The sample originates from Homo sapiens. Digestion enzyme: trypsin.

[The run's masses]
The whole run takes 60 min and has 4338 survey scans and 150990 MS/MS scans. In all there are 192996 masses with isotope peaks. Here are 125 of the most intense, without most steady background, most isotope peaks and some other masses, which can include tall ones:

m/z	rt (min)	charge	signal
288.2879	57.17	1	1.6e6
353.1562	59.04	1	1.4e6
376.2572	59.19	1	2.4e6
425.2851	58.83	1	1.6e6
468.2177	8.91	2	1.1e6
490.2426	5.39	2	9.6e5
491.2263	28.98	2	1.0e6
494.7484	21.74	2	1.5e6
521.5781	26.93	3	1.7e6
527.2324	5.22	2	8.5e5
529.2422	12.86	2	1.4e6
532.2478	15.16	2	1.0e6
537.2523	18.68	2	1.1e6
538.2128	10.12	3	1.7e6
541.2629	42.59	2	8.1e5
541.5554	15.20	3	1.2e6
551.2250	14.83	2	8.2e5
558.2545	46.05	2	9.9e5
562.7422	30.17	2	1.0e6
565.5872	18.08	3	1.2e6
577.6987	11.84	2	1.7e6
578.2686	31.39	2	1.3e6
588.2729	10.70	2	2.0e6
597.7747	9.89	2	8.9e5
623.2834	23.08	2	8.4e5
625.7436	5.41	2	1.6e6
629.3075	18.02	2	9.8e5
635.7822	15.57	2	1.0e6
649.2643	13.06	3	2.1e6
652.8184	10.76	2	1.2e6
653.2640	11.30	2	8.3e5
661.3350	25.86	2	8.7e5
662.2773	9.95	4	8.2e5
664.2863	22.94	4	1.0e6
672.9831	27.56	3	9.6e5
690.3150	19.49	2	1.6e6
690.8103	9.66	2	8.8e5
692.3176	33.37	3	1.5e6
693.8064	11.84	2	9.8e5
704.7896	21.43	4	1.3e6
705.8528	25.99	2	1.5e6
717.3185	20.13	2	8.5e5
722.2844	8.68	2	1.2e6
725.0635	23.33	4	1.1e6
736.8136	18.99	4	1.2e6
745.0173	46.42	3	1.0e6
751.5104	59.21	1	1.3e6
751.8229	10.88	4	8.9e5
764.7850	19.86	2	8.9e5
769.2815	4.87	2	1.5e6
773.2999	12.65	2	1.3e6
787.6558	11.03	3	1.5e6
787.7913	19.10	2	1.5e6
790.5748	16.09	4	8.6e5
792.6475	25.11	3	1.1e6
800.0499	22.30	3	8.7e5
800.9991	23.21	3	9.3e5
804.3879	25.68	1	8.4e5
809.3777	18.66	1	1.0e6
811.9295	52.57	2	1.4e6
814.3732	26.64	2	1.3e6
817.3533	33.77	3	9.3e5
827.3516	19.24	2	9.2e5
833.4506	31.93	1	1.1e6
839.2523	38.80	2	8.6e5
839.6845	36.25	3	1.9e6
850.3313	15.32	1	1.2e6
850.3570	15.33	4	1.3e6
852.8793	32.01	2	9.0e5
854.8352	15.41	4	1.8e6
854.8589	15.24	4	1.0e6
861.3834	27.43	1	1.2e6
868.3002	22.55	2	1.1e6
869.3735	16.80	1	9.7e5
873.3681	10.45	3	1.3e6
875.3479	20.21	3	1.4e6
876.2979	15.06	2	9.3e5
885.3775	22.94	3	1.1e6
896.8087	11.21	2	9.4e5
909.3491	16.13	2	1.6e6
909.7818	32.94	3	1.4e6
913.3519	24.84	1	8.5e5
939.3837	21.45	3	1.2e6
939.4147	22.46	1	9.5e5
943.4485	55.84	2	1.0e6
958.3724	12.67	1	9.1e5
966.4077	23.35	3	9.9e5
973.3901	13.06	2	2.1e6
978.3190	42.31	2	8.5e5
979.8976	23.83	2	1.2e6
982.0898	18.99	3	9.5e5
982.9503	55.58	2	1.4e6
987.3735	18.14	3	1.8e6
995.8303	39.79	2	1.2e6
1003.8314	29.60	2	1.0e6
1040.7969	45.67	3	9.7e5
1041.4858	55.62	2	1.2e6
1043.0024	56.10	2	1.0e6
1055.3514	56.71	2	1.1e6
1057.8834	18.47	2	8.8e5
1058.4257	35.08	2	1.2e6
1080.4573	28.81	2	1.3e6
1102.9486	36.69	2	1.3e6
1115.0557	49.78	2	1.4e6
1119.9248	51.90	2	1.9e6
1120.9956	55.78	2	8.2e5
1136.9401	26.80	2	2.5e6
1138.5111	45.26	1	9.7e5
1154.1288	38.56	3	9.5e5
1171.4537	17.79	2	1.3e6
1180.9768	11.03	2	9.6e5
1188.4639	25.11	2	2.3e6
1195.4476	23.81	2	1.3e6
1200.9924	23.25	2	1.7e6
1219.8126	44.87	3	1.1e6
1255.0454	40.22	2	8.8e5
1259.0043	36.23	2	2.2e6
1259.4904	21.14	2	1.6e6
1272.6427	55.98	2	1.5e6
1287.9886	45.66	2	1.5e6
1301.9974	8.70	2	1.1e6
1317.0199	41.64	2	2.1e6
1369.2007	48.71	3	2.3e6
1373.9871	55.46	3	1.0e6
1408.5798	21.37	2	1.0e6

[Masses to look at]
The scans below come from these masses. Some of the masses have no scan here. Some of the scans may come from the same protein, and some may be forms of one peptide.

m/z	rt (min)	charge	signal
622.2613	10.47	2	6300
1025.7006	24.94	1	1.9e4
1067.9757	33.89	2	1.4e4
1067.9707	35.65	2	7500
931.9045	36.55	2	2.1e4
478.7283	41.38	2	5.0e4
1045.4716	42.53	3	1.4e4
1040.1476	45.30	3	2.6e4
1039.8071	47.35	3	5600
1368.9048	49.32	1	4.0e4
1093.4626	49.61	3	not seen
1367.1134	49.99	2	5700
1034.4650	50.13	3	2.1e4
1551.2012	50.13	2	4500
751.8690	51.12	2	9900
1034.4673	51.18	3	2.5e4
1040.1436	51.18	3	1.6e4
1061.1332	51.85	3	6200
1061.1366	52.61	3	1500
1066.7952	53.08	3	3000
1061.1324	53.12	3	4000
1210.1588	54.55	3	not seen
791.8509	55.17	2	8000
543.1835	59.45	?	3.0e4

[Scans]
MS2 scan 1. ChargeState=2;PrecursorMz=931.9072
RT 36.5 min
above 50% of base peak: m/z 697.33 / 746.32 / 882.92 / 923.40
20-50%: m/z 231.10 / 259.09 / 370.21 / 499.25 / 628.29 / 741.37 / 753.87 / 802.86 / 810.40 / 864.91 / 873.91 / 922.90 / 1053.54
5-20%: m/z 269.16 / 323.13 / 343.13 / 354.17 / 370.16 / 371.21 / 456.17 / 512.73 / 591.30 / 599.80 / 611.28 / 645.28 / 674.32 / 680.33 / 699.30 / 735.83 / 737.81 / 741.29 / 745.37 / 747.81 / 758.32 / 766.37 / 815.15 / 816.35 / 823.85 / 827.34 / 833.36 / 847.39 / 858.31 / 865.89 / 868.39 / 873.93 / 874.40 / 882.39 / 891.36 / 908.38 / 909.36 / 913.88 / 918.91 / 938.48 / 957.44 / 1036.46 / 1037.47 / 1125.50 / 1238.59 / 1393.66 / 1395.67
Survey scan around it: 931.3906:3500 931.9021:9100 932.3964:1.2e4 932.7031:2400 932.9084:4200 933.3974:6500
Proposed peptide: EELPDENKS[Phospho]LEETLH (prob. 99%)
Protein: Caveolae-associated protein 2 (CAVIN2, O95810)
Assignments: {"231.10": "a(2)", "259.09": "b(2)", "269.16": "y(2)", "354.17": "b(3)-18", "370.21": "y(3)", "499.25": "y(4)", "512.73": "b(9)-98(2+)", "591.30": "y(10)-98(2+)", "628.29": "y(5)", "697.33": "y(12)-98(2+)", "737.81": "y(12)-17(2+)", "741.37": "y(6)", "746.32": "y(12)(2+)", "753.87": "y(13)-98(2+)", "802.86": "y(13)(2+)", "810.40": "y(7)-98", "827.34": "b(7)", "882.92": "precursor-98(2+)", "908.38": "y(7)", "922.90": "precursor-18(2+)", "923.40": "precursor-18(2+) 13C", "938.48": "y(8)-98", "1036.46": "y(8)", "1393.66": "y(12)-98"}

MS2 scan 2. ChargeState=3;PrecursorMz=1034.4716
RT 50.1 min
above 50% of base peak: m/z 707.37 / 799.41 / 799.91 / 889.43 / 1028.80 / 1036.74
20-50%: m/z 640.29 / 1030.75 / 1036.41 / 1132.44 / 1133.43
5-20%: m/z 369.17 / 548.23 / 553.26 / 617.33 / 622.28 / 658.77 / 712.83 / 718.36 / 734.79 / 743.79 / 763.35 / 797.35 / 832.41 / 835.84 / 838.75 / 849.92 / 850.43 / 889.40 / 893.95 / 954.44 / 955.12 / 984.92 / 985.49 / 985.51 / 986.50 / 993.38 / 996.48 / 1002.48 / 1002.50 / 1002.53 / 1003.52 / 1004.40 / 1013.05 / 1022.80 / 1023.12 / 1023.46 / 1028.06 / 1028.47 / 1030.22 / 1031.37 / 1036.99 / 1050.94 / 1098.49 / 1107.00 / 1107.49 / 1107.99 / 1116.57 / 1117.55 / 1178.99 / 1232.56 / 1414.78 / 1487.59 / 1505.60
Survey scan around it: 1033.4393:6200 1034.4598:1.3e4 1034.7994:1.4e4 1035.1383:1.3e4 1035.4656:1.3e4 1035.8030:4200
Proposed peptide: [Gln->pyro-Glu]-QEKPSSPS[Phospho]PMPSSTPSPSLNLGNTEEAIR (prob. 85%) or [Gln->pyro-Glu]-QEKPSS[Phospho]PSPMPSSTPSPSLNLGNTEEAIR (prob. 5%)
Protein: Caveolae-associated protein 2 (CAVIN2, O95810)
Assignments (best match): {"553.26": "b(5)", "617.33": "y(5)", "622.28": "b(6)-18", "640.29": "b(6)", "658.77": "b(12)(2+)", "707.37": "y(13)(2+)", "718.36": "y(6)", "743.79": "b(14)-18(2+)", "799.41": "y(15)(2+)", "799.91": "y(15)(2+) 13C", "832.41": "y(7)", "835.84": "b(16)-18(2+)", "849.92": "y(16)(2+)", "889.43": "y(8)", "984.92": "b(19)-17(2+)", "985.49": "y(19)(2+)", "1002.53": "y(9)", "1028.47": "precursor-18(3+)", "1028.80": "precursor-17(3+)", "1098.49": "b(21)-17(2+)", "1107.00": "b(21)(2+)", "1116.57": "y(10)", "1132.44": "b(10)", "1487.59": "b(14)-17"}

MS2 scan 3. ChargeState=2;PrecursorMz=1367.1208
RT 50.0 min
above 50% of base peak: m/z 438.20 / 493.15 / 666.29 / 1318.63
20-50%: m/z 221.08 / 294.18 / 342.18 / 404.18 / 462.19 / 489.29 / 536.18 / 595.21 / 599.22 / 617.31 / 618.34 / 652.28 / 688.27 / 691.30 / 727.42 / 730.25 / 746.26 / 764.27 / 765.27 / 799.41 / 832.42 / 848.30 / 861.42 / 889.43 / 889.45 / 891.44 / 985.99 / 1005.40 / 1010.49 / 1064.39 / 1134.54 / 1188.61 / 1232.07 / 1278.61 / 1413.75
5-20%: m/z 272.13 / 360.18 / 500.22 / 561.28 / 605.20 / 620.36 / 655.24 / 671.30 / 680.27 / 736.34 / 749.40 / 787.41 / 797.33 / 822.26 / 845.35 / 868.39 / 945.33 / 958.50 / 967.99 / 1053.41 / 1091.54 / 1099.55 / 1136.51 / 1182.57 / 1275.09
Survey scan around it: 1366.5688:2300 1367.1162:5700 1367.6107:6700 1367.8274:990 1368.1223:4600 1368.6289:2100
Compared with scan 2, this peptide measures about 368.17 Da lighter. Shared peaks include scan 2's y(5), y(7), y(8) and y(15)(2+). Moved by the same mass: that scan's b(6) to 272.13 (b(3) here), b(10) to 764.27 (b(7) here).
Proposed peptide: PSSPS[Phospho]PMPSSTPSPSLNLGNTEEAIR (prob. 60%) or PSS[Phospho]PSPMPSSTPSPSLNLGNTEEAIR (prob. 10%)
Protein: Caveolae-associated protein 2 (CAVIN2, O95810), if the peptide is right
Assignments (best match): {"272.13": "b(3)", "438.20": "b(5)-98", "493.15": "int. PS[Phospho]PM", "500.22": "int. PMPSS", "536.18": "b(5)", "617.31": "y(5)", "666.29": "b(7)-98", "746.26": "b(7)-18", "764.27": "b(7)", "799.41": "y(15)(2+)", "832.42": "y(7)", "889.43": "y(8)", "1099.55": "y(21)(2+)", "1182.57": "y(23)-98(2+)", "1275.09": "y(24)(2+)", "1413.75": "y(13)"}

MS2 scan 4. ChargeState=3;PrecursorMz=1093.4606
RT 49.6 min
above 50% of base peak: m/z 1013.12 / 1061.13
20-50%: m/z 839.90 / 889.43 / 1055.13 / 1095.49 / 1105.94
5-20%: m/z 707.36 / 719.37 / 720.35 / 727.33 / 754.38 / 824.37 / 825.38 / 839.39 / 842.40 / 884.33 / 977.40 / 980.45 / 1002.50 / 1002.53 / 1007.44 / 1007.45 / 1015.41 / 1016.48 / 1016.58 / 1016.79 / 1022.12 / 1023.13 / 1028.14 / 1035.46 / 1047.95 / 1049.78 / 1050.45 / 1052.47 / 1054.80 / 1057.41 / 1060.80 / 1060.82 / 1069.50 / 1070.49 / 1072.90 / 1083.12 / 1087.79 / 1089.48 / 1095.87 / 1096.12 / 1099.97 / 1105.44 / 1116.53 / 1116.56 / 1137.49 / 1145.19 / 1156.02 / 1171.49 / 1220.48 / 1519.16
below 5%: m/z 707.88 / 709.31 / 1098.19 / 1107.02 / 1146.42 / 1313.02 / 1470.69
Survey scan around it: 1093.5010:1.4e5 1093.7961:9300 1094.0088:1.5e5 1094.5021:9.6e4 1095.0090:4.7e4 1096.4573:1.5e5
Proposed peptide: QEKPSSPSPMPSS[Phospho]T[Phospho]PS[Phospho]PSLNLGNTEEAIR (prob. 30%) or QEKPSSPSPMPS[Phospho]ST[Phospho]PS[Phospho]PSLNLGNTEEAIR (prob. 25%) or QEKPSSPSPMPS[Phospho]S[Phospho]TPS[Phospho]PSLNLGNTEEAIR (prob. 15%)
Protein: Caveolae-associated protein 2 (CAVIN2, O95810), if the peptide is right
Assignments (best match): {"707.36": "y(13)(2+)", "754.38": "b(7)", "824.37": "b(8)-17", "839.39": "y(15)(2+)", "839.90": "y(15)(2+) 13C", "884.33": "b(16)-98(2+)", "889.43": "y(8)", "1002.53": "y(9)", "1052.47": "b(10)-17", "1060.80": "precursor-98(3+)", "1069.50": "b(10)", "1072.90": "b(19)-18(2+)", "1087.79": "precursor-17(3+)", "1105.44": "y(19)(2+)", "1105.94": "y(19)(2+) 13C", "1116.56": "y(10)"}

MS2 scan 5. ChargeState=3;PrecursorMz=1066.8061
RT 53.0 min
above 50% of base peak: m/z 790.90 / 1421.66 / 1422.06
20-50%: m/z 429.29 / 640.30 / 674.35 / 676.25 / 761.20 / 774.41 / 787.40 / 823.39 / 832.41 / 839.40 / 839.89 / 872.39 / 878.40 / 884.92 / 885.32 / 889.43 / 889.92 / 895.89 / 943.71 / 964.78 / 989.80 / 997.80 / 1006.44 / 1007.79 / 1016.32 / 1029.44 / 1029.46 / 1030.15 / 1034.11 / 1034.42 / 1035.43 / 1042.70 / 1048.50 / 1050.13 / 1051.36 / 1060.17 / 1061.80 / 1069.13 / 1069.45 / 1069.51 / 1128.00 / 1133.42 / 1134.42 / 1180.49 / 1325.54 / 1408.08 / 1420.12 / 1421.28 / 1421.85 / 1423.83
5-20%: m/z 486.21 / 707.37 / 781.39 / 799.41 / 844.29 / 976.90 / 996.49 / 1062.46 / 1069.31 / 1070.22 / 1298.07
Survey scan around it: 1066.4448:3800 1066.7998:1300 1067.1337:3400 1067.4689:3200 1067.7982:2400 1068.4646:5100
Proposed peptide: unknown

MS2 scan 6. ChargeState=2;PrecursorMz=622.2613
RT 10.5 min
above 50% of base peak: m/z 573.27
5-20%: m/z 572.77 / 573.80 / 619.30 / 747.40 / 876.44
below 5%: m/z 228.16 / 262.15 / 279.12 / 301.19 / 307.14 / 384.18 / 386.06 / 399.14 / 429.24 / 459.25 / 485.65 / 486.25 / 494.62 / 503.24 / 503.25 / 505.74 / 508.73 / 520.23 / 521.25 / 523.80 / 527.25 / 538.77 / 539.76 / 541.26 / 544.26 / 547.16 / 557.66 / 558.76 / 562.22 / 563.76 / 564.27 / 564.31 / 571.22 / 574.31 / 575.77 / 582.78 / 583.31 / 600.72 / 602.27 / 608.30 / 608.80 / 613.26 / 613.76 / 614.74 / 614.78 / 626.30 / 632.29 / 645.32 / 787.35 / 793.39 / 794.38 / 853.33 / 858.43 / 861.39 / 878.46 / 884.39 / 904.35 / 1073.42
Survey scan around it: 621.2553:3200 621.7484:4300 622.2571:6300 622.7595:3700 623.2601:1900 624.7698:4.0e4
Proposed peptide: S[Phospho]AEEKVEESR (prob. 99%)
Protein: Caveolae-associated protein 2 (CAVIN2, O95810)
Assignments: {"262.15": "y(2)", "399.14": "b(4)-98", "503.25": "y(8)(2+)", "520.23": "y(4)", "527.25": "b(5)-98", "538.77": "y(9)(2+)", "573.27": "precursor-98(2+)", "602.27": "y(5)-17", "613.26": "precursor-18(2+)", "613.76": "precursor-18(2+) 13C", "619.30": "y(5)", "626.30": "b(6)-98", "747.40": "y(6)", "853.33": "b(7)", "858.43": "y(7)-18", "876.44": "y(7)", "884.39": "b(8)-98"}

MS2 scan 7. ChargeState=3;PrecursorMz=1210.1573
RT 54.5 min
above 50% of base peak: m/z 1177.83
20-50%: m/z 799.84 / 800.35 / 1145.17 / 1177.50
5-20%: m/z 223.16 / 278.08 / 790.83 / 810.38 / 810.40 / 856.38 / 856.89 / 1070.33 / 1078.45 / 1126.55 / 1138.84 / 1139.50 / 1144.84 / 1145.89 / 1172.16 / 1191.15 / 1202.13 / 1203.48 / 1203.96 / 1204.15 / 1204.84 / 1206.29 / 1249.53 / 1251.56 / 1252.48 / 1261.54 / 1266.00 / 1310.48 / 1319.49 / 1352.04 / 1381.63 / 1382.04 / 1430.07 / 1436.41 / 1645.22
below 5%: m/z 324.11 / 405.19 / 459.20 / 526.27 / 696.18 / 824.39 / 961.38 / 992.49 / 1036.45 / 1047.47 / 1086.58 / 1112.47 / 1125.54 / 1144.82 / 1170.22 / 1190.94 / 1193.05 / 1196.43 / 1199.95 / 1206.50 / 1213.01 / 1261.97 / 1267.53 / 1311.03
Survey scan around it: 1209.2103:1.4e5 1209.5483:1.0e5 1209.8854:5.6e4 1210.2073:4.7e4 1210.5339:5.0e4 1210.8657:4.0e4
Proposed peptide: SLEETLHTVDLS[Phospho]S[Phospho]DDDLPHDEEALEDSAEEK (prob. 45%) or S[Phospho]LEETLHTVDLS[Phospho]SDDDLPHDEEALEDSAEEK (prob. 5%)
Protein: Caveolae-associated protein 2 (CAVIN2, O95810), if the peptide is right
Assignments (best match): {"405.19": "y(3)", "790.83": "y(14)-18(2+)", "799.84": "y(14)(2+)", "800.35": "y(14)(2+) 13C", "810.40": "b(7)", "856.38": "y(15)(2+)", "856.89": "y(15)(2+) 13C", "992.49": "b(9)-18", "1125.54": "b(10)", "1177.50": "precursor-98(3+)", "1177.83": "precursor-98(3+) 13C", "1203.48": "y(21)-98(2+)", "1204.15": "precursor-18(3+)", "1249.53": "y(11)", "1252.48": "y(21)(2+)", "1310.48": "b(22)-18(2+)", "1319.49": "b(22)(2+)"}

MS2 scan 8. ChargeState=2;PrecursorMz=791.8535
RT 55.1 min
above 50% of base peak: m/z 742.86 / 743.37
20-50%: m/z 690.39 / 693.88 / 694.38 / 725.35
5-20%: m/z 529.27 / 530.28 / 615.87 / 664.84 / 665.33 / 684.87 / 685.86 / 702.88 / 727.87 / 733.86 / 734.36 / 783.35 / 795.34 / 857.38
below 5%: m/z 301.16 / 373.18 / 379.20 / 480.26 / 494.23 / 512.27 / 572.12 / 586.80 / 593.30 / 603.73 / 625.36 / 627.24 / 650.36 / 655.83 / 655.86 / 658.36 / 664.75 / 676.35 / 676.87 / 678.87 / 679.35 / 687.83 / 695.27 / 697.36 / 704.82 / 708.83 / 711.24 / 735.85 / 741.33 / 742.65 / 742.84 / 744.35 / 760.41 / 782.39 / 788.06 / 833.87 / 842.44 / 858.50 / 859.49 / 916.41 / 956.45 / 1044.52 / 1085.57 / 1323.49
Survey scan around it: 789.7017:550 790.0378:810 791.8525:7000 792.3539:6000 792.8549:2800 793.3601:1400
Proposed peptide: S[Phospho]SPFKVS[Phospho]PLTFGR (prob. 65%) or SS[Phospho]PFKVS[Phospho]PLTFGR (prob. 35%)
Protein: Caveolae-associated protein 2 (CAVIN2, O95810)
Assignments (best match): {"379.20": "y(3)", "480.26": "y(4)", "529.27": "b(5)-98", "627.24": "b(5)", "655.83": "y(11)-18(2+)", "664.84": "y(11)(2+)", "690.39": "y(6)", "742.86": "precursor-98(2+)", "743.37": "precursor-98(2+) 13C", "783.35": "precursor-17(2+)", "795.34": "b(7)-98", "857.38": "y(7)", "858.50": "y(8)-98", "956.45": "y(8)"}

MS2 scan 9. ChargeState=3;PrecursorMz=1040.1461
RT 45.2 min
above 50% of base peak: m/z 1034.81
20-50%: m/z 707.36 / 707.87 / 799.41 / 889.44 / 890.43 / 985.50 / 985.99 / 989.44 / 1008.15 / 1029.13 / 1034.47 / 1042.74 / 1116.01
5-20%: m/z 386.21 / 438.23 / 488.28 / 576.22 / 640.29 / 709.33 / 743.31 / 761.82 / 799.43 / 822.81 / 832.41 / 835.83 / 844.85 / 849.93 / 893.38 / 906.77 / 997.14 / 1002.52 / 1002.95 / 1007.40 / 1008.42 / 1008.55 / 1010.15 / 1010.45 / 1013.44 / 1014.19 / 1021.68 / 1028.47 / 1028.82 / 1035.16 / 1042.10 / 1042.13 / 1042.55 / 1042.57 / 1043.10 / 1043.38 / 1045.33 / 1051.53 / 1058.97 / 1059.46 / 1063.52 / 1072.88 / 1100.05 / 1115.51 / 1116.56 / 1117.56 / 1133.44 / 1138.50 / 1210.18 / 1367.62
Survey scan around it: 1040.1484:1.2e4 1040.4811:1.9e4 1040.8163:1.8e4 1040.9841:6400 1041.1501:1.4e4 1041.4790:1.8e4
Against scan 2, this peptide measures about 17.02 Da heavier. Recurring here: scan 2's y(7), y(8), y(9), y(10), y(13)(2+), y(15)(2+), y(16)(2+) and y(19)(2+). Moved by the same mass, divided by the ion's charge: that scan's b(21)(2+) to 1115.51.
Proposed peptide: QEKPSSPS[Phospho]PMPSSTPSPSLNLGNTEEAIR (prob. 75%) or QEKPSS[Phospho]PSPMPSSTPSPSLNLGNTEEAIR (prob. 10%)
Protein: Caveolae-associated protein 2 (CAVIN2, O95810)
Assignments (best match): {"386.21": "b(3)", "488.28": "y(4)", "640.29": "b(6)-17", "707.36": "y(13)(2+)", "707.87": "y(13)(2+) 13C", "799.41": "y(15)(2+)", "832.41": "y(7)", "844.85": "b(16)-17(2+)", "849.93": "y(16)(2+)", "889.44": "y(8)", "893.38": "b(17)-17(2+)", "985.50": "y(19)(2+)", "985.99": "y(19)(2+) 13C", "1002.52": "y(9)", "1034.47": "precursor-17(3+)", "1034.81": "precursor-17(3+) 13C", "1058.97": "b(20)(2+)", "1115.51": "b(21)(2+)", "1116.01": "b(21)(2+) 13C", "1116.56": "y(10)", "1117.56": "y(10) 13C"}

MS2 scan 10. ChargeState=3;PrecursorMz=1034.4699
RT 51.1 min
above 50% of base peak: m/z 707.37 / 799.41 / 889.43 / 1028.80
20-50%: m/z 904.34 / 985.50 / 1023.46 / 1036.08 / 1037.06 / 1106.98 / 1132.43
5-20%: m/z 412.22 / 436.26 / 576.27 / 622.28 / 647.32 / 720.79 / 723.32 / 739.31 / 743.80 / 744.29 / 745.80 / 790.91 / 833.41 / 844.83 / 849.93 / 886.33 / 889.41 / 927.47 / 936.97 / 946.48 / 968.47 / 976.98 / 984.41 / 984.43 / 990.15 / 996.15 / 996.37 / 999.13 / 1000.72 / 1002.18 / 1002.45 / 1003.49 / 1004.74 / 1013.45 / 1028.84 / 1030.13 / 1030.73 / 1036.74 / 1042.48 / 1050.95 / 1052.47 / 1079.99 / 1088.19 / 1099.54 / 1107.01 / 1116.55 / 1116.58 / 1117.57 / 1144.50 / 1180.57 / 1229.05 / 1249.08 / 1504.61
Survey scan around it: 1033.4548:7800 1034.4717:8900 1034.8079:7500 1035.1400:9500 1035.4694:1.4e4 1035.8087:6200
Same precursor as scan 2. A modification may sit on another residue here, which would move the fragments between the two sites. Recurring here: scan 2's b(10), b(21)(2+), y(8), y(10), y(13)(2+), y(15)(2+), y(16)(2+) and y(19)(2+).
Proposed peptide: [Gln->pyro-Glu]-QEKPSS[Phospho]PSPMPSSTPSPSLNLGNTEEAIR (prob. 55%) or [Gln->pyro-Glu]-QEKPS[Phospho]SPSPMPSSTPSPSLNLGNTEEAIR (prob. 25%) or [Gln->pyro-Glu]-QEKPSSPS[Phospho]PMPSSTPSPSLNLGNTEEAIR (prob. 10%)
Protein: Caveolae-associated protein 2 (CAVIN2, O95810)
Assignments (best match): {"412.22": "int. PSLN", "622.28": "b(6)-98", "707.37": "y(13)(2+)", "743.80": "b(14)-18(2+)", "744.29": "b(14)-17(2+)", "790.91": "y(15)-17(2+)", "799.41": "y(15)(2+)", "844.83": "b(16)(2+)", "849.93": "y(16)(2+)", "886.33": "b(8)-18", "889.43": "y(8)", "904.34": "b(8)", "936.97": "y(18)(2+)", "976.98": "y(19)-17(2+)", "984.43": "b(19)-18(2+)", "985.50": "y(19)(2+)", "1028.80": "precursor-17(3+)", "1099.54": "y(21)(2+)", "1107.01": "b(21)(2+)", "1116.55": "y(10)", "1132.43": "b(10)", "1504.61": "b(14)"}

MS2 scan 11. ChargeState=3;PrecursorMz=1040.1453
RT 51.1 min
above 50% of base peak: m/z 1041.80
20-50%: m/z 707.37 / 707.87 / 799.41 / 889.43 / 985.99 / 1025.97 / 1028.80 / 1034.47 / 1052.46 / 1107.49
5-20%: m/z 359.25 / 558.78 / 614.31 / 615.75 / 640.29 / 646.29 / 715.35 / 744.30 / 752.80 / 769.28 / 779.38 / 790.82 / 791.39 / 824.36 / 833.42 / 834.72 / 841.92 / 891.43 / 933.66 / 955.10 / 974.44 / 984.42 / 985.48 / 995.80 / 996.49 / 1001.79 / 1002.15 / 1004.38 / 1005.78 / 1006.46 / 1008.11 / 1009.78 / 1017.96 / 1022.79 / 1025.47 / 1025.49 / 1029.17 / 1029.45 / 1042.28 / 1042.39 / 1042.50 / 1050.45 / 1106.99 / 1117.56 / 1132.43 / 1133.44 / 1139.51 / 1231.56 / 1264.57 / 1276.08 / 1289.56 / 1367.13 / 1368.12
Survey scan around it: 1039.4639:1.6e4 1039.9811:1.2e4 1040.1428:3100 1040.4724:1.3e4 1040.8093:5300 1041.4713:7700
Proposed peptide: QEKPSSPSPMPSST[Phospho]PSPSLNLGNTEEAIR (prob. 25%) or QEKPSSPSPMPS[Phospho]STPSPSLNLGNTEEAIR (prob. 25%) or QEKPSSPSPMPSS[Phospho]TPSPSLNLGNTEEAIR (prob. 25%) or QEKPSSPS[Phospho]PMPSSTPSPSLNLGNTEEAIR (prob. 10%)
Protein: Caveolae-associated protein 2 (CAVIN2, O95810)
Assignments (best match): {"558.78": "y(10)(2+)", "640.29": "b(6)-17", "707.37": "y(13)(2+)", "752.80": "b(14)-17(2+)", "799.41": "y(15)(2+)", "824.36": "b(8)-17", "889.43": "y(8)", "985.48": "y(9)-17", "1025.47": "y(19)(2+)", "1034.47": "precursor-17(3+)", "1050.45": "b(20)-17(2+)", "1052.46": "b(10)-17", "1106.99": "b(21)-17(2+)", "1107.49": "b(21)-17(2+) 13C", "1139.51": "y(21)(2+)", "1231.56": "y(23)(2+)", "1367.13": "y(26)(2+)"}

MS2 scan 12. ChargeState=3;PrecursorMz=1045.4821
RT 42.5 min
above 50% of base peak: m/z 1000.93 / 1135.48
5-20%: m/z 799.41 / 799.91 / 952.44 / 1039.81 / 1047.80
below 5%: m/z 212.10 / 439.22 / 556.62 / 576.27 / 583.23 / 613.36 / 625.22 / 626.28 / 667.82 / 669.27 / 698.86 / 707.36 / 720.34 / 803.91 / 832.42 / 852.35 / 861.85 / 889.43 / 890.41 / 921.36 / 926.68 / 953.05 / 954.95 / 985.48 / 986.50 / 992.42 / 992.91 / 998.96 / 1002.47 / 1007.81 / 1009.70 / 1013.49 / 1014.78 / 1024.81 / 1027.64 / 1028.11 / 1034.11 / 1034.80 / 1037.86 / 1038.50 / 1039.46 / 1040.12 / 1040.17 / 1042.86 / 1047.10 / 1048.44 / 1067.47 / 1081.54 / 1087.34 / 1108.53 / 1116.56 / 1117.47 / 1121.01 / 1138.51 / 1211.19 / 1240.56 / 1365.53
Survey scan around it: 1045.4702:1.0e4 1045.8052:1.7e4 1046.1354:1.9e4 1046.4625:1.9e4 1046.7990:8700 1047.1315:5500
Against scan 2, this peptide measures about 33.03 Da heavier. The peaks in common include scan 2's y(7), y(8), y(10), y(13)(2+), y(15)(2+) and y(19)(2+).
Proposed peptide: QEKPSS[Phospho]PSPM[Oxidation]PSSTPSPSLNLGNTEEAIR (prob. 50%) or QEKPSSPS[Phospho]PM[Oxidation]PSSTPSPSLNLGNTEEAIR (prob. 20%) or QEKPS[Phospho]SPSPM[Oxidation]PSSTPSPSLNLGNTEEAIR (prob. 15%)
Protein: Caveolae-associated protein 2 (CAVIN2, O95810)
Assignments (best match): {"583.23": "b(10)(2+)", "626.28": "b(12)-98(2+)", "698.86": "y(13)-17(2+)", "707.36": "y(13)(2+)", "799.41": "y(15)(2+)", "799.91": "y(15)(2+) 13C", "832.42": "y(7)", "852.35": "b(16)-18(2+)", "889.43": "y(8)", "921.36": "b(8)", "985.48": "y(19)(2+)", "1000.93": "b(19)-18(2+)", "1039.46": "precursor-18(3+)", "1039.81": "precursor-17(3+)", "1067.47": "b(10)-98", "1116.56": "y(10)"}

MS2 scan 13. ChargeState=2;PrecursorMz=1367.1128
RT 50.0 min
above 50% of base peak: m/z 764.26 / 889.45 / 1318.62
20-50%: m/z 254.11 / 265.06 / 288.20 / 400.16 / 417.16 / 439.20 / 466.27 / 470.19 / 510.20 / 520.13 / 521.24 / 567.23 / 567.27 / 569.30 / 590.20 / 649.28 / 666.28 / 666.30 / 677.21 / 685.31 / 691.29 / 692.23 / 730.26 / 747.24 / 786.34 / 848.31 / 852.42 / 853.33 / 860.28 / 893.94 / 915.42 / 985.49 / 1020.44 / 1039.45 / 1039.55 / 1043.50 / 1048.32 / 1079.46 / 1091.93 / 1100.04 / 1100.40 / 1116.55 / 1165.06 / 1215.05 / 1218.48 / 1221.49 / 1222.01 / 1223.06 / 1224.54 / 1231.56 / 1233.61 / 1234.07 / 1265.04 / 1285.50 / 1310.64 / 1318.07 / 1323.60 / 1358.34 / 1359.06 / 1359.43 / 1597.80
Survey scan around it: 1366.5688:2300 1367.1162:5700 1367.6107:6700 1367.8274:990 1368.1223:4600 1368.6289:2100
Against scan 2, the neutral mass is about 368.18 Da lighter. The peaks in common include scan 2's y(10) and y(19)(2+). Shifted by that mass: scan 2's b(10) to 764.26 (b(7) here).
Proposed peptide: PSSPS[Phospho]PMPSSTPSPSLNLGNTEEAIR (prob. 55%) or PSS[Phospho]PSPMPSSTPSPSLNLGNTEEAIR (prob. 20%) or PS[Phospho]SPSPMPSSTPSPSLNLGNTEEAIR (prob. 10%)
Protein: Caveolae-associated protein 2 (CAVIN2, O95810)
Assignments (best match): {"254.11": "b(3)-18", "288.20": "y(2)", "590.20": "int. PS[Phospho]PMP", "666.28": "b(7)-98", "764.26": "b(7)", "985.49": "y(19)(2+)", "1116.55": "y(10)", "1231.56": "y(23)(2+)", "1597.80": "y(15)"}

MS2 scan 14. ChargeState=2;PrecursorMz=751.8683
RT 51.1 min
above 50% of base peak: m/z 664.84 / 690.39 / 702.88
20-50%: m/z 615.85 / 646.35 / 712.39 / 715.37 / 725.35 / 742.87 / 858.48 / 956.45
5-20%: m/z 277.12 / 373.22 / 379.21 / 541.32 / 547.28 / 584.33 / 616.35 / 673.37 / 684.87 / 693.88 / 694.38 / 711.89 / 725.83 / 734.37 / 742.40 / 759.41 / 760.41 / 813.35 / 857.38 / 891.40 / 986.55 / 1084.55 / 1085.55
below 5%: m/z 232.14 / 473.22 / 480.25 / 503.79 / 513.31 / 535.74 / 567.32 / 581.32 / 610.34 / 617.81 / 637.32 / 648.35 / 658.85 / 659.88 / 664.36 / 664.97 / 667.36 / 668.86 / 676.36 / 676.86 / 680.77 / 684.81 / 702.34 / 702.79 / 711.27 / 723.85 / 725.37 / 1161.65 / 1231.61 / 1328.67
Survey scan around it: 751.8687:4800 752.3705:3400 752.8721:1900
Proposed peptide: SSPFKVS[Phospho]PLTFGR (prob. 99%)
Protein: Caveolae-associated protein 2 (CAVIN2, O95810)
Assignments: {"232.14": "y(2)", "373.22": "int. PFK", "379.21": "y(3)", "480.25": "y(4)", "547.28": "b(5)", "567.32": "y(10)-98(2+)", "615.85": "y(11)-98(2+)", "646.35": "b(6)", "664.84": "y(11)(2+)", "673.37": "y(6)-17", "690.39": "y(6)", "702.88": "precursor-98(2+)", "715.37": "b(7)-98", "742.87": "precursor-18(2+)", "759.41": "y(7)-98", "813.35": "b(7)", "857.38": "y(7)", "858.48": "y(8)-98", "956.45": "y(8)", "986.55": "y(9)-98", "1084.55": "y(9)", "1085.55": "y(9) 13C", "1231.61": "y(10)", "1328.67": "y(11)"}

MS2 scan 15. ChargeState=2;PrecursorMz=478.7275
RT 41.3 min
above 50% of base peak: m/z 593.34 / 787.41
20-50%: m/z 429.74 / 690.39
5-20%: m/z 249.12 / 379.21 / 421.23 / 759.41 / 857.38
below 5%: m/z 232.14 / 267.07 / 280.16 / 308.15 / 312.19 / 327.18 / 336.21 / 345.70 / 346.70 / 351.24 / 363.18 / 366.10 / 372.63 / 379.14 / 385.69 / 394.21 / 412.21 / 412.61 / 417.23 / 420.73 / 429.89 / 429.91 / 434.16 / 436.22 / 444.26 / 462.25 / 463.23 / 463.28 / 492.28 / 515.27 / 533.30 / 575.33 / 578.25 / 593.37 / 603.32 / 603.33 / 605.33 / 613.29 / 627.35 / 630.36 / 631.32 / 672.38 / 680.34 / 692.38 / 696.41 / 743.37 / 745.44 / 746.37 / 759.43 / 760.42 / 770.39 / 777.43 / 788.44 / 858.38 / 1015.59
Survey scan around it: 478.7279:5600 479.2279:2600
Relative to scan 14, the neutral mass is about 546.28 Da lighter. Shared peaks include that scan's y(2), y(3), y(6) and y(7). Shifted by that mass: scan 14's b(7) to 267.07 (b(2) here).
Proposed peptide: VS[Phospho]PLTFGR (prob. 99%)
Protein: Caveolae-associated protein 2 (CAVIN2, O95810)
Assignments: {"232.14": "y(2)", "249.12": "int. TF", "267.07": "b(2)", "312.19": "int. PLT", "345.70": "y(6)(2+)", "379.21": "y(3)", "429.74": "precursor-98(2+)", "462.25": "y(4)-18", "463.23": "y(4)-17", "575.33": "y(5)-18", "578.25": "b(5)", "593.34": "y(5)", "627.35": "b(6)-98", "672.38": "y(6)-18", "690.39": "y(6)", "759.41": "y(7)-98", "857.38": "y(7)"}

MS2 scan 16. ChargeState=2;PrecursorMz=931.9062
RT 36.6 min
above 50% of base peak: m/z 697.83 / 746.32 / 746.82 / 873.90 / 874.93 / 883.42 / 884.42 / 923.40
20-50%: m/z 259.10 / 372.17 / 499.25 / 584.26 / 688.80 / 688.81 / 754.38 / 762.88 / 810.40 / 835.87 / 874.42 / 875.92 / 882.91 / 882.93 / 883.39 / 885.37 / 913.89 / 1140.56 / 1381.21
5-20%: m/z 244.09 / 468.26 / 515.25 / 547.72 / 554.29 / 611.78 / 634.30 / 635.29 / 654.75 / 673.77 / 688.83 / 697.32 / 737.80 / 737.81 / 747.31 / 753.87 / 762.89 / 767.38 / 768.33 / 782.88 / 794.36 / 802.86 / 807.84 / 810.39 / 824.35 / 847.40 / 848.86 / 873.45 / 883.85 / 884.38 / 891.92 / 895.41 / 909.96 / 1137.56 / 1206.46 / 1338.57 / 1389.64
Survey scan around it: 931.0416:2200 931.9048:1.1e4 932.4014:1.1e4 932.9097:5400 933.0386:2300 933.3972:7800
The same precursor as scan 1 and at about the same time. Shared peaks include scan 1's b(2), y(4), y(12)(2+) and y(13)(2+).
Proposed peptide: EELPDENKS[Phospho]LEETLH (prob. 99%)
Protein: Caveolae-associated protein 2 (CAVIN2, O95810)
Assignments: {"259.10": "b(2)", "372.17": "b(3)", "499.25": "y(4)", "584.26": "b(5)", "673.77": "b(11)-18(2+)", "688.80": "y(11)-18(2+)", "697.32": "y(12)-98(2+)", "737.81": "y(12)-17(2+)", "746.32": "y(12)(2+)", "746.82": "y(12)(2+) 13C", "747.31": "b(12)(2+)", "753.87": "y(13)-98(2+)", "794.36": "y(13)-17(2+)", "802.86": "y(13)(2+)", "810.40": "y(7)-98", "882.91": "precursor-98(2+)", "923.40": "precursor-17(2+)", "1137.56": "b(10)-98"}

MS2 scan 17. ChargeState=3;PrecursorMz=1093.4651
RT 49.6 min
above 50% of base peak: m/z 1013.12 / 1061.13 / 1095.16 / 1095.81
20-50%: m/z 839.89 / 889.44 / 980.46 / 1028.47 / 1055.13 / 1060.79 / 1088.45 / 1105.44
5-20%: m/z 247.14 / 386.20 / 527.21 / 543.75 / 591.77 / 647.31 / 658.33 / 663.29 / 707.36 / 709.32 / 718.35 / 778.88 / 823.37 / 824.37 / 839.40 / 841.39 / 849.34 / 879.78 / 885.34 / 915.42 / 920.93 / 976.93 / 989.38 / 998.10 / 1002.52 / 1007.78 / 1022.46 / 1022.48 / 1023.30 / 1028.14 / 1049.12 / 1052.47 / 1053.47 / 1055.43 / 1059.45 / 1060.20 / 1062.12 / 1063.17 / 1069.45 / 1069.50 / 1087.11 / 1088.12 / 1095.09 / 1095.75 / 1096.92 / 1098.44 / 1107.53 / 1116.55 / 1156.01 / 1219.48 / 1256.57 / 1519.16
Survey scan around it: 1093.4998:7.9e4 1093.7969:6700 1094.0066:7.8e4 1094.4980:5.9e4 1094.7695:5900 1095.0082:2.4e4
Proposed peptide: QEKPSSPSPMPSS[Phospho]T[Phospho]PS[Phospho]PSLNLGNTEEAIR (prob. 35%) or QEKPSSPSPMPS[Phospho]ST[Phospho]PS[Phospho]PSLNLGNTEEAIR (prob. 20%) or QEKPSSPSPMPS[Phospho]S[Phospho]TPS[Phospho]PSLNLGNTEEAIR (prob. 10%) or QEKPSSPSPMPSST[Phospho]PS[Phospho]PS[Phospho]LNLGNTEEAIR (prob. 5%)
Protein: Caveolae-associated protein 2 (CAVIN2, O95810), if the peptide is right
Assignments (best match): {"386.20": "b(3)", "707.36": "y(13)(2+)", "824.37": "b(8)-17", "839.40": "y(15)(2+)", "841.39": "b(8)", "889.44": "y(8)", "1002.52": "y(9)", "1052.47": "b(10)-17", "1053.47": "b(10)-17 13C", "1060.79": "precursor-98(3+)", "1061.13": "precursor-98(3+) 13C", "1069.50": "b(10)", "1096.92": "y(19)-17(2+)", "1105.44": "y(19)(2+)", "1116.55": "y(10)", "1219.48": "y(21)(2+)"}

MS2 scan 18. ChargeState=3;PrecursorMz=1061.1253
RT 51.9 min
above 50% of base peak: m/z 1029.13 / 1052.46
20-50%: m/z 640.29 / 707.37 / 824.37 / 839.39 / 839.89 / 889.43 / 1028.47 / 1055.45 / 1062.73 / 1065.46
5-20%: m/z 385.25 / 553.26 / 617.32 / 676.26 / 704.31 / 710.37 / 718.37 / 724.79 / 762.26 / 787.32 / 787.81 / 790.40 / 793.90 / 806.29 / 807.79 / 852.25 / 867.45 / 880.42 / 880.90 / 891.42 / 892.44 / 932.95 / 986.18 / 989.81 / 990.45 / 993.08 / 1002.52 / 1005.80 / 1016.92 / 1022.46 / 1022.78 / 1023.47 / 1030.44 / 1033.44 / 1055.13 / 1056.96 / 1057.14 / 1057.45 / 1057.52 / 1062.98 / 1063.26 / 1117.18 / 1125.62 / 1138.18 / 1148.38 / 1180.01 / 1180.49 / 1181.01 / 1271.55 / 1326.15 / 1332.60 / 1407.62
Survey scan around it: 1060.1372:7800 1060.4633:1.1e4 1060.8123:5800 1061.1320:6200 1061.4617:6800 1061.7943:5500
Against scan 2, the neutral mass is about 79.96 Da heavier. Shared peaks include that scan's b(5), b(6), y(5), y(6), y(8), y(9) and y(13)(2+). Moved by the same mass, divided by the ion's charge: scan 2's y(15)(2+) to 839.39.
Proposed peptide: [Gln->pyro-Glu]-QEKPSSPSPMPSST[Phospho]PS[Phospho]PSLNLGNTEEAIR (prob. 55%) or [Gln->pyro-Glu]-QEKPSSPSPMPSS[Phospho]TPS[Phospho]PSLNLGNTEEAIR (prob. 15%) or [Gln->pyro-Glu]-QEKPSSPSPMPS[Phospho]STPS[Phospho]PSLNLGNTEEAIR (prob. 15%)
Protein: Caveolae-associated protein 2 (CAVIN2, O95810)
Assignments (best match): {"553.26": "b(5)", "617.32": "y(5)", "640.29": "b(6)", "676.26": "int. PS[Phospho]PSLN", "707.37": "y(13)(2+)", "718.37": "y(6)", "790.40": "y(15)-98(2+)", "824.37": "b(8)", "839.39": "y(15)(2+)", "839.89": "y(15)(2+) 13C", "880.90": "y(16)-98(2+)", "889.43": "y(8)", "1002.52": "y(9)", "1016.92": "y(18)(2+)", "1028.47": "precursor-98(3+)", "1052.46": "b(10)", "1055.13": "precursor-18(3+)", "1055.45": "precursor-17(3+)", "1065.46": "y(19)(2+)", "1271.55": "y(23)(2+)"}

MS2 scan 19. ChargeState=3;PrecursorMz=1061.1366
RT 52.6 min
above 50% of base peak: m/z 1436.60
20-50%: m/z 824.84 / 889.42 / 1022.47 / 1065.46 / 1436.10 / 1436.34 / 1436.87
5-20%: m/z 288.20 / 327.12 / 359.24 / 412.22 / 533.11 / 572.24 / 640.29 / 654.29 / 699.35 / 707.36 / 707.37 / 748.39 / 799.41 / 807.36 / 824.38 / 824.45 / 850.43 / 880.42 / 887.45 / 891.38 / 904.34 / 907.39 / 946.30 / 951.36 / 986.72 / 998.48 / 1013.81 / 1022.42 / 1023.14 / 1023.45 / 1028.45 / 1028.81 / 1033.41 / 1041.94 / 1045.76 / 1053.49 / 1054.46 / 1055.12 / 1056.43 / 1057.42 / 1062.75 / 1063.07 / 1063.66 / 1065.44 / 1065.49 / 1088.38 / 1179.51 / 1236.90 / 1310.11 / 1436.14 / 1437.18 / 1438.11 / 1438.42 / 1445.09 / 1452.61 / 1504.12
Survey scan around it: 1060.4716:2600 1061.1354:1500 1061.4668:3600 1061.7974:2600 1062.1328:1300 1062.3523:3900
Proposed peptide: [Gln->pyro-Glu]-QEKPSSPSPMPSS[Phospho]T[Phospho]PSPSLNLGNTEEAIR (prob. 25%) or [Gln->pyro-Glu]-QEKPSSPSPMPS[Phospho]ST[Phospho]PSPSLNLGNTEEAIR (prob. 20%) or [Gln->pyro-Glu]-QEKPSSPSPMPS[Phospho]S[Phospho]TPSPSLNLGNTEEAIR (prob. 15%) or [Gln->pyro-Glu]-QEKPSSPSPMPSST[Phospho]PS[Phospho]PSLNLGNTEEAIR (prob. 10%)
Protein: Caveolae-associated protein 2 (CAVIN2, O95810), if the peptide is right
Assignments (best match): {"288.20": "y(2)", "359.24": "y(3)", "640.29": "b(6)", "707.37": "y(13)(2+)", "799.41": "y(15)(2+)", "807.36": "b(8)-17", "824.38": "b(8)", "889.42": "y(8)", "1028.45": "precursor-98(3+)", "1033.41": "b(19)(2+)", "1055.12": "precursor-18(3+)", "1056.43": "y(19)-18(2+)", "1065.46": "y(19)(2+)", "1179.51": "y(21)(2+)", "1504.12": "b(28)(2+)"}

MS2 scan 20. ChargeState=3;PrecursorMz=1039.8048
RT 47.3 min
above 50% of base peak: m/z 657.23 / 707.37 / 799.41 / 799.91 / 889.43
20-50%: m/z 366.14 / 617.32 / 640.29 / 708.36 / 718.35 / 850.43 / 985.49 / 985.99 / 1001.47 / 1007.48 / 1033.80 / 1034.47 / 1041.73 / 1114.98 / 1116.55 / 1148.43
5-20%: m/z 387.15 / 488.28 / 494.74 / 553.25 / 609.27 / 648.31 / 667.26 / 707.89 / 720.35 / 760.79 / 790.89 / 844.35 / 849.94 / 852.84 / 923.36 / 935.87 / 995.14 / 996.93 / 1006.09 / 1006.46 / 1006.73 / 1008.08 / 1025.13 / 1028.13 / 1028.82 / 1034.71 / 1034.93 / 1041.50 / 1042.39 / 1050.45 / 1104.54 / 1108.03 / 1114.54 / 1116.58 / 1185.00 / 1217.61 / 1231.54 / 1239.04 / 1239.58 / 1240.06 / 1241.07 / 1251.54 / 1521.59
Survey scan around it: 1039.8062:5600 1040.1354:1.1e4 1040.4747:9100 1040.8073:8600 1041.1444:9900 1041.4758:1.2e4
Against scan 2, the neutral mass is about 16.00 Da heavier. The peaks in common include that scan's b(6), y(5), y(8), y(10), y(13)(2+), y(15)(2+), y(16)(2+) and y(19)(2+). Shifted by that mass, divided by the ion's charge: scan 2's b(10) to 1148.43, b(21)(2+) to 1114.98.
Proposed peptide: [Gln->pyro-Glu]-QEKPSSPS[Phospho]PM[Oxidation]PSSTPSPSLNLGNTEEAIR (prob. 85%)
Protein: Caveolae-associated protein 2 (CAVIN2, O95810)
Assignments: {"488.28": "y(4)", "553.25": "b(5)", "617.32": "y(5)", "640.29": "b(6)", "707.37": "y(13)(2+)", "760.79": "b(14)(2+)", "790.89": "y(15)-17(2+)", "799.41": "y(15)(2+)", "799.91": "y(15)(2+) 13C", "844.35": "b(16)-17(2+)", "849.94": "y(16)(2+)", "852.84": "b(16)(2+)", "889.43": "y(8)", "935.87": "b(18)-18(2+)", "985.49": "y(19)(2+)", "985.99": "y(19)(2+) 13C", "1033.80": "precursor-18(3+)", "1050.45": "b(10)-98", "1114.98": "b(21)(2+)", "1116.55": "y(10)", "1148.43": "b(10)", "1239.58": "y(23)(2+)"}

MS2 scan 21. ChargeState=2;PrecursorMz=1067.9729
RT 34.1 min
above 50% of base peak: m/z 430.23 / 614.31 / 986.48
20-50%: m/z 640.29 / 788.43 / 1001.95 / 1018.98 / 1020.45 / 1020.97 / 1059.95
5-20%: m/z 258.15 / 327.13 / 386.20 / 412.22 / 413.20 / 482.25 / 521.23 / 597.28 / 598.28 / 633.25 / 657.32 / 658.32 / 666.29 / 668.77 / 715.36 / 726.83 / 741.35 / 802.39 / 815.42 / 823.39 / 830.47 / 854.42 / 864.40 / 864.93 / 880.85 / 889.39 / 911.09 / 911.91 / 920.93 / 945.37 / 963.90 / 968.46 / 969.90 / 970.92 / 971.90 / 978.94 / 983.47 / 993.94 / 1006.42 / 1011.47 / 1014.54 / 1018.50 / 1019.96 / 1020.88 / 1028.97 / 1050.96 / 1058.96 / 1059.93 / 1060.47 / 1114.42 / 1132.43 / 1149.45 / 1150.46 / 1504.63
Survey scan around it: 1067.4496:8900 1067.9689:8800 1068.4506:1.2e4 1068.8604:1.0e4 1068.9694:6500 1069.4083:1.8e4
Proposed peptide: QEKPSSPS[Phospho]PMPSSTPSPSLN (prob. 90%)
Protein: Caveolae-associated protein 2 (CAVIN2, O95810)
Assignments: {"386.20": "b(3)", "412.22": "y(4)-18", "413.20": "y(4)-17", "430.23": "y(4)", "597.28": "y(6)-17", "614.31": "y(6)", "640.29": "b(6)-17", "657.32": "b(6)", "715.36": "y(7)", "802.39": "y(8)", "823.39": "b(8)-98", "968.46": "y(10)-18", "986.48": "y(10)", "1001.95": "b(19)(2+)", "1018.98": "precursor-98(2+)", "1058.96": "precursor-18(2+)", "1132.43": "b(10)-17", "1149.45": "b(10)", "1504.63": "b(14)-17"}

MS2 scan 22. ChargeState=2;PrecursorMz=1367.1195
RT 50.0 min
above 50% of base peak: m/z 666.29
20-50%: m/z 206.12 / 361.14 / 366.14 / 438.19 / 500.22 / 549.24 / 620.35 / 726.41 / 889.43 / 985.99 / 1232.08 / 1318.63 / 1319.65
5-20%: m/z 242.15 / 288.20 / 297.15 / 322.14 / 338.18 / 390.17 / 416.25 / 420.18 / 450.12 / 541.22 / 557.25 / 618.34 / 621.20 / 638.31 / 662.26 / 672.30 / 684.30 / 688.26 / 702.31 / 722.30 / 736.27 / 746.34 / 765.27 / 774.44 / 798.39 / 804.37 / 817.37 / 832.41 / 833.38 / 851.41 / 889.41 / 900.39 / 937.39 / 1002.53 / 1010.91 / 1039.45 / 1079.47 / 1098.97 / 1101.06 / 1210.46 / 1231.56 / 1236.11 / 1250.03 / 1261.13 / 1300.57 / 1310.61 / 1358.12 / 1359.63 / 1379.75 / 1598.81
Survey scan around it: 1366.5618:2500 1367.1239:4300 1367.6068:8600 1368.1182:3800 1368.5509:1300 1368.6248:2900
Proposed peptide: PSSPSPMPSSTPS[Phospho]PSLNLGNTEEAIR (prob. 25%) or PSSPSPMPSSTPSPS[Phospho]LNLGNTEEAIR (prob. 15%) or PSSPSPMPSST[Phospho]PSPSLNLGNTEEAIR (prob. 5%) or PSSPSPMPSS[Phospho]TPSPSLNLGNTEEAIR (prob. 5%)
Protein: Caveolae-associated protein 2 (CAVIN2, O95810), if the peptide is right
Assignments (best match): {"288.20": "y(2)", "438.19": "b(5)-18", "666.29": "b(7)-18", "684.30": "b(7)", "832.41": "y(7)", "889.43": "y(8)", "937.39": "b(10)-18", "1002.53": "y(9)", "1231.56": "y(23)(2+)", "1358.12": "precursor-18(2+)"}

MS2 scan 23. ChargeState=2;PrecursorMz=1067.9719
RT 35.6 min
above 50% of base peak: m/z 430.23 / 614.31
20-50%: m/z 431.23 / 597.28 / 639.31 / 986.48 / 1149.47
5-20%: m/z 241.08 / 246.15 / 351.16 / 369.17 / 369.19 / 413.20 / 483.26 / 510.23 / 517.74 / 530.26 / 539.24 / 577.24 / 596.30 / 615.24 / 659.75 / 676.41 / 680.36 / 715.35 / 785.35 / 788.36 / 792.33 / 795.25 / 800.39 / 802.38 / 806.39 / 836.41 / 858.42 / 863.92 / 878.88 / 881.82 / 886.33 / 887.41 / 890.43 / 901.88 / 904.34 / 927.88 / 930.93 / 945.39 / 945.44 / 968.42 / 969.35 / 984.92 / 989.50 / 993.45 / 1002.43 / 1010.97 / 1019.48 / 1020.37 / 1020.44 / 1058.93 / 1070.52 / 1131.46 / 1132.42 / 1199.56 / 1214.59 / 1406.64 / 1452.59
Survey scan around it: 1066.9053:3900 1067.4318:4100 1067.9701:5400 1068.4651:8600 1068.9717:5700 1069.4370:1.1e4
The same precursor as scan 21. A modification may sit on another residue here, which would move the fragments between the two sites. Recurring here: scan 21's b(10), y(4), y(6), y(7), y(8) and y(10).
Proposed peptide: QEKPSS[Phospho]PSPMPSSTPSPSLN (prob. 60%) or QEKPS[Phospho]SPSPMPSSTPSPSLN (prob. 30%) or QEKPSSPS[Phospho]PMPSSTPSPSLN (prob. 10%)
Protein: Caveolae-associated protein 2 (CAVIN2, O95810)
Assignments (best match): {"241.08": "b(2)-17", "246.15": "y(2)", "413.20": "y(4)-17", "430.23": "y(4)", "483.26": "b(4)", "510.23": "int. PSPMP", "596.30": "y(6)-18", "597.28": "y(6)-17", "614.31": "y(6)", "639.31": "b(6)-98", "715.35": "y(7)", "802.38": "y(8)", "890.43": "y(18)-98(2+)", "901.88": "b(17)(2+)", "904.34": "b(8)-17", "945.39": "b(18)(2+)", "986.48": "y(10)", "1131.46": "b(10)-18", "1132.42": "b(10)-17", "1149.47": "b(10)", "1214.59": "y(12)"}

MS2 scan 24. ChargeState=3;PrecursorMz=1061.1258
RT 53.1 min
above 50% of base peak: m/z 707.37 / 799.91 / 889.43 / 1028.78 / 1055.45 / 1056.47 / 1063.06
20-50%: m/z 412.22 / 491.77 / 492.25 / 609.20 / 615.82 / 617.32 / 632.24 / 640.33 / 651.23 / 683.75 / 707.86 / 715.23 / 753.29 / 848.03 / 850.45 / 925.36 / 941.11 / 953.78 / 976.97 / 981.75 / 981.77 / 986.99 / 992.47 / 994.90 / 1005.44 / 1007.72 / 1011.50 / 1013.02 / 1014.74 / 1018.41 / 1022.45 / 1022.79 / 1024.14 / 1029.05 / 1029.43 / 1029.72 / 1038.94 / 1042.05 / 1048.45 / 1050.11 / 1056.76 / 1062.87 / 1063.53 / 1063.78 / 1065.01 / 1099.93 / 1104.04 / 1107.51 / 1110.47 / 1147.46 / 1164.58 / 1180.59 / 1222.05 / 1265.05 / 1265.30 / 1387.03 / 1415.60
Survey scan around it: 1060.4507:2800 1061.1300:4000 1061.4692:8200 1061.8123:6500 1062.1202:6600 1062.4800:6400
Proposed peptide: [Gln->pyro-Glu]-QEKPSS[Phospho]PS[Phospho]PMPSSTPSPSLNLGNTEEAIR (prob. 20%) or [Gln->pyro-Glu]-QEKPS[Phospho]SPS[Phospho]PMPSSTPSPSLNLGNTEEAIR (prob. 5%) or [Gln->pyro-Glu]-QEKPS[Phospho]S[Phospho]PSPMPSSTPSPSLNLGNTEEAIR (prob. 5%)
Protein: Caveolae-associated protein 2 (CAVIN2, O95810), if the peptide is right
Assignments (best match): {"617.32": "y(5)", "707.37": "y(13)(2+)", "889.43": "y(8)", "976.97": "y(19)-17(2+)", "1055.45": "precursor-17(3+)"}

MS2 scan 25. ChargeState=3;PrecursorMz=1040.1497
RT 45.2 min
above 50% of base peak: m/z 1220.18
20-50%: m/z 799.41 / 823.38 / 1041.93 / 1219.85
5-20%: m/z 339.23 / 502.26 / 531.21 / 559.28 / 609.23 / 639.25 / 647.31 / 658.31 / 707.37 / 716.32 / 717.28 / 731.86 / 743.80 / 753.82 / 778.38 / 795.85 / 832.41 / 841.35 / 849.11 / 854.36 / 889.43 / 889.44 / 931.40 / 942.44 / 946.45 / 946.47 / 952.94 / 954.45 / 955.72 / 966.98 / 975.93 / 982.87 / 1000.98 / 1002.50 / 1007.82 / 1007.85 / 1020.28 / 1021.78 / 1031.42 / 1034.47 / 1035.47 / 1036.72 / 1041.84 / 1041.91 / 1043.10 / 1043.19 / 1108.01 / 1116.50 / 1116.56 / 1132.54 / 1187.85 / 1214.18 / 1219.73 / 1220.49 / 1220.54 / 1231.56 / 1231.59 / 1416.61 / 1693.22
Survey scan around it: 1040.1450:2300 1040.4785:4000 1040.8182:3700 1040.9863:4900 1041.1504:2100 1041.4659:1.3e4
Proposed peptide: QEKPSSPS[Phospho]PMPSSTPSPSLNLGNTEEAIR (prob. 35%) or QEKPSS[Phospho]PSPMPSSTPSPSLNLGNTEEAIR (prob. 20%) or QEKPSSPSPMPSST[Phospho]PSPSLNLGNTEEAIR (prob. 10%) or QEKPSSPSPMPSS[Phospho]TPSPSLNLGNTEEAIR (prob. 5%)
Protein: Caveolae-associated protein 2 (CAVIN2, O95810), if the peptide is right
Assignments (best match): {"707.37": "y(13)(2+)", "799.41": "y(15)(2+)", "823.38": "b(8)-98", "832.41": "y(7)", "889.44": "y(8)", "952.94": "b(19)-98(2+)", "954.45": "y(27)(3+)", "1034.47": "precursor-17(3+)", "1116.56": "y(10)", "1231.56": "y(23)(2+)"}

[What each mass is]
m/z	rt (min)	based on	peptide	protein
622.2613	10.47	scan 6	S[Phospho]AEEKVEESR	CAVIN2
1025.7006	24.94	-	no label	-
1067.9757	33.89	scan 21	QEKPSSPS[Phospho]PMPSSTPSPSLN	CAVIN2
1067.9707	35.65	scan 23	QEKPSS[Phospho]PSPMPSSTPSPSLN (site uncertain)	CAVIN2
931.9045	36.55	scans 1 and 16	EELPDENKS[Phospho]LEETLH	CAVIN2
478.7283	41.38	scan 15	VS[Phospho]PLTFGR	CAVIN2
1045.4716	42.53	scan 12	QEKPSS[Phospho]PSPM[Oxidation]PSSTPSPSLNLGNTEEAIR (site uncertain)	CAVIN2
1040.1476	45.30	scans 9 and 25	QEKPSSPS[Phospho]PMPSSTPSPSLNLGNTEEAIR (site uncertain)	CAVIN2
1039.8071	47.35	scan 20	[Gln->pyro-Glu]-QEKPSSPS[Phospho]PM[Oxidation]PSSTPSPSLNLGNTEEAIR	CAVIN2
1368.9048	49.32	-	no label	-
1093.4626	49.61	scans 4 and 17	QEKPSSPSPMPSS[Phospho]T[Phospho]PS[Phospho]PSLNLGNTEEAIR (only a guess)	CAVIN2, if the peptide is right
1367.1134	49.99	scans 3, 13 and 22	PSSPS[Phospho]PMPSSTPSPSLNLGNTEEAIR (uncertain)	CAVIN2, if the peptide is right
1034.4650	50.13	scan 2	[Gln->pyro-Glu]-QEKPSSPS[Phospho]PMPSSTPSPSLNLGNTEEAIR (site uncertain)	CAVIN2
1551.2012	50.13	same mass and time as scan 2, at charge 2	[Gln->pyro-Glu]-QEKPSSPS[Phospho]PMPSSTPSPSLNLGNTEEAIR (site uncertain)	CAVIN2
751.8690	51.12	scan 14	SSPFKVS[Phospho]PLTFGR	CAVIN2
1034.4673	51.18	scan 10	[Gln->pyro-Glu]-QEKPSS[Phospho]PSPMPSSTPSPSLNLGNTEEAIR (site uncertain)	CAVIN2
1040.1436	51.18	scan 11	QEKPSSPSPMPSST[Phospho]PSPSLNLGNTEEAIR (site uncertain)	CAVIN2
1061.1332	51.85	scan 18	[Gln->pyro-Glu]-QEKPSSPSPMPSST[Phospho]PS[Phospho]PSLNLGNTEEAIR (site uncertain)	CAVIN2
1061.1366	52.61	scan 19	[Gln->pyro-Glu]-QEKPSSPSPMPSS[Phospho]T[Phospho]PSPSLNLGNTEEAIR (only a guess)	CAVIN2, if the peptide is right
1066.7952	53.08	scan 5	no label	-
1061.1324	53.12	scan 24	[Gln->pyro-Glu]-QEKPSS[Phospho]PS[Phospho]PMPSSTPSPSLNLGNTEEAIR (only a guess)	CAVIN2, if the peptide is right
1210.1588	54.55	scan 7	SLEETLHTVDLS[Phospho]S[Phospho]DDDLPHDEEALEDSAEEK (only a guess)	CAVIN2, if the peptide is right
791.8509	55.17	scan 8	S[Phospho]SPFKVS[Phospho]PLTFGR (site uncertain)	CAVIN2
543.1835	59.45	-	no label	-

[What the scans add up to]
- Scans 1, 2, 6, 8, 9, 10, 11, 12, 13, 14, 15, 16, 18, 20, 21 and 23: 7 peptides of Caveolae-associated protein 2 (CAVIN2, O95810). These scans cover residues 20-48, 184-198, 218-227 and 287-299 of its 425 residues. Scans 3, 4, 7, 17, 19, 22, 24 and 25 may belong here too.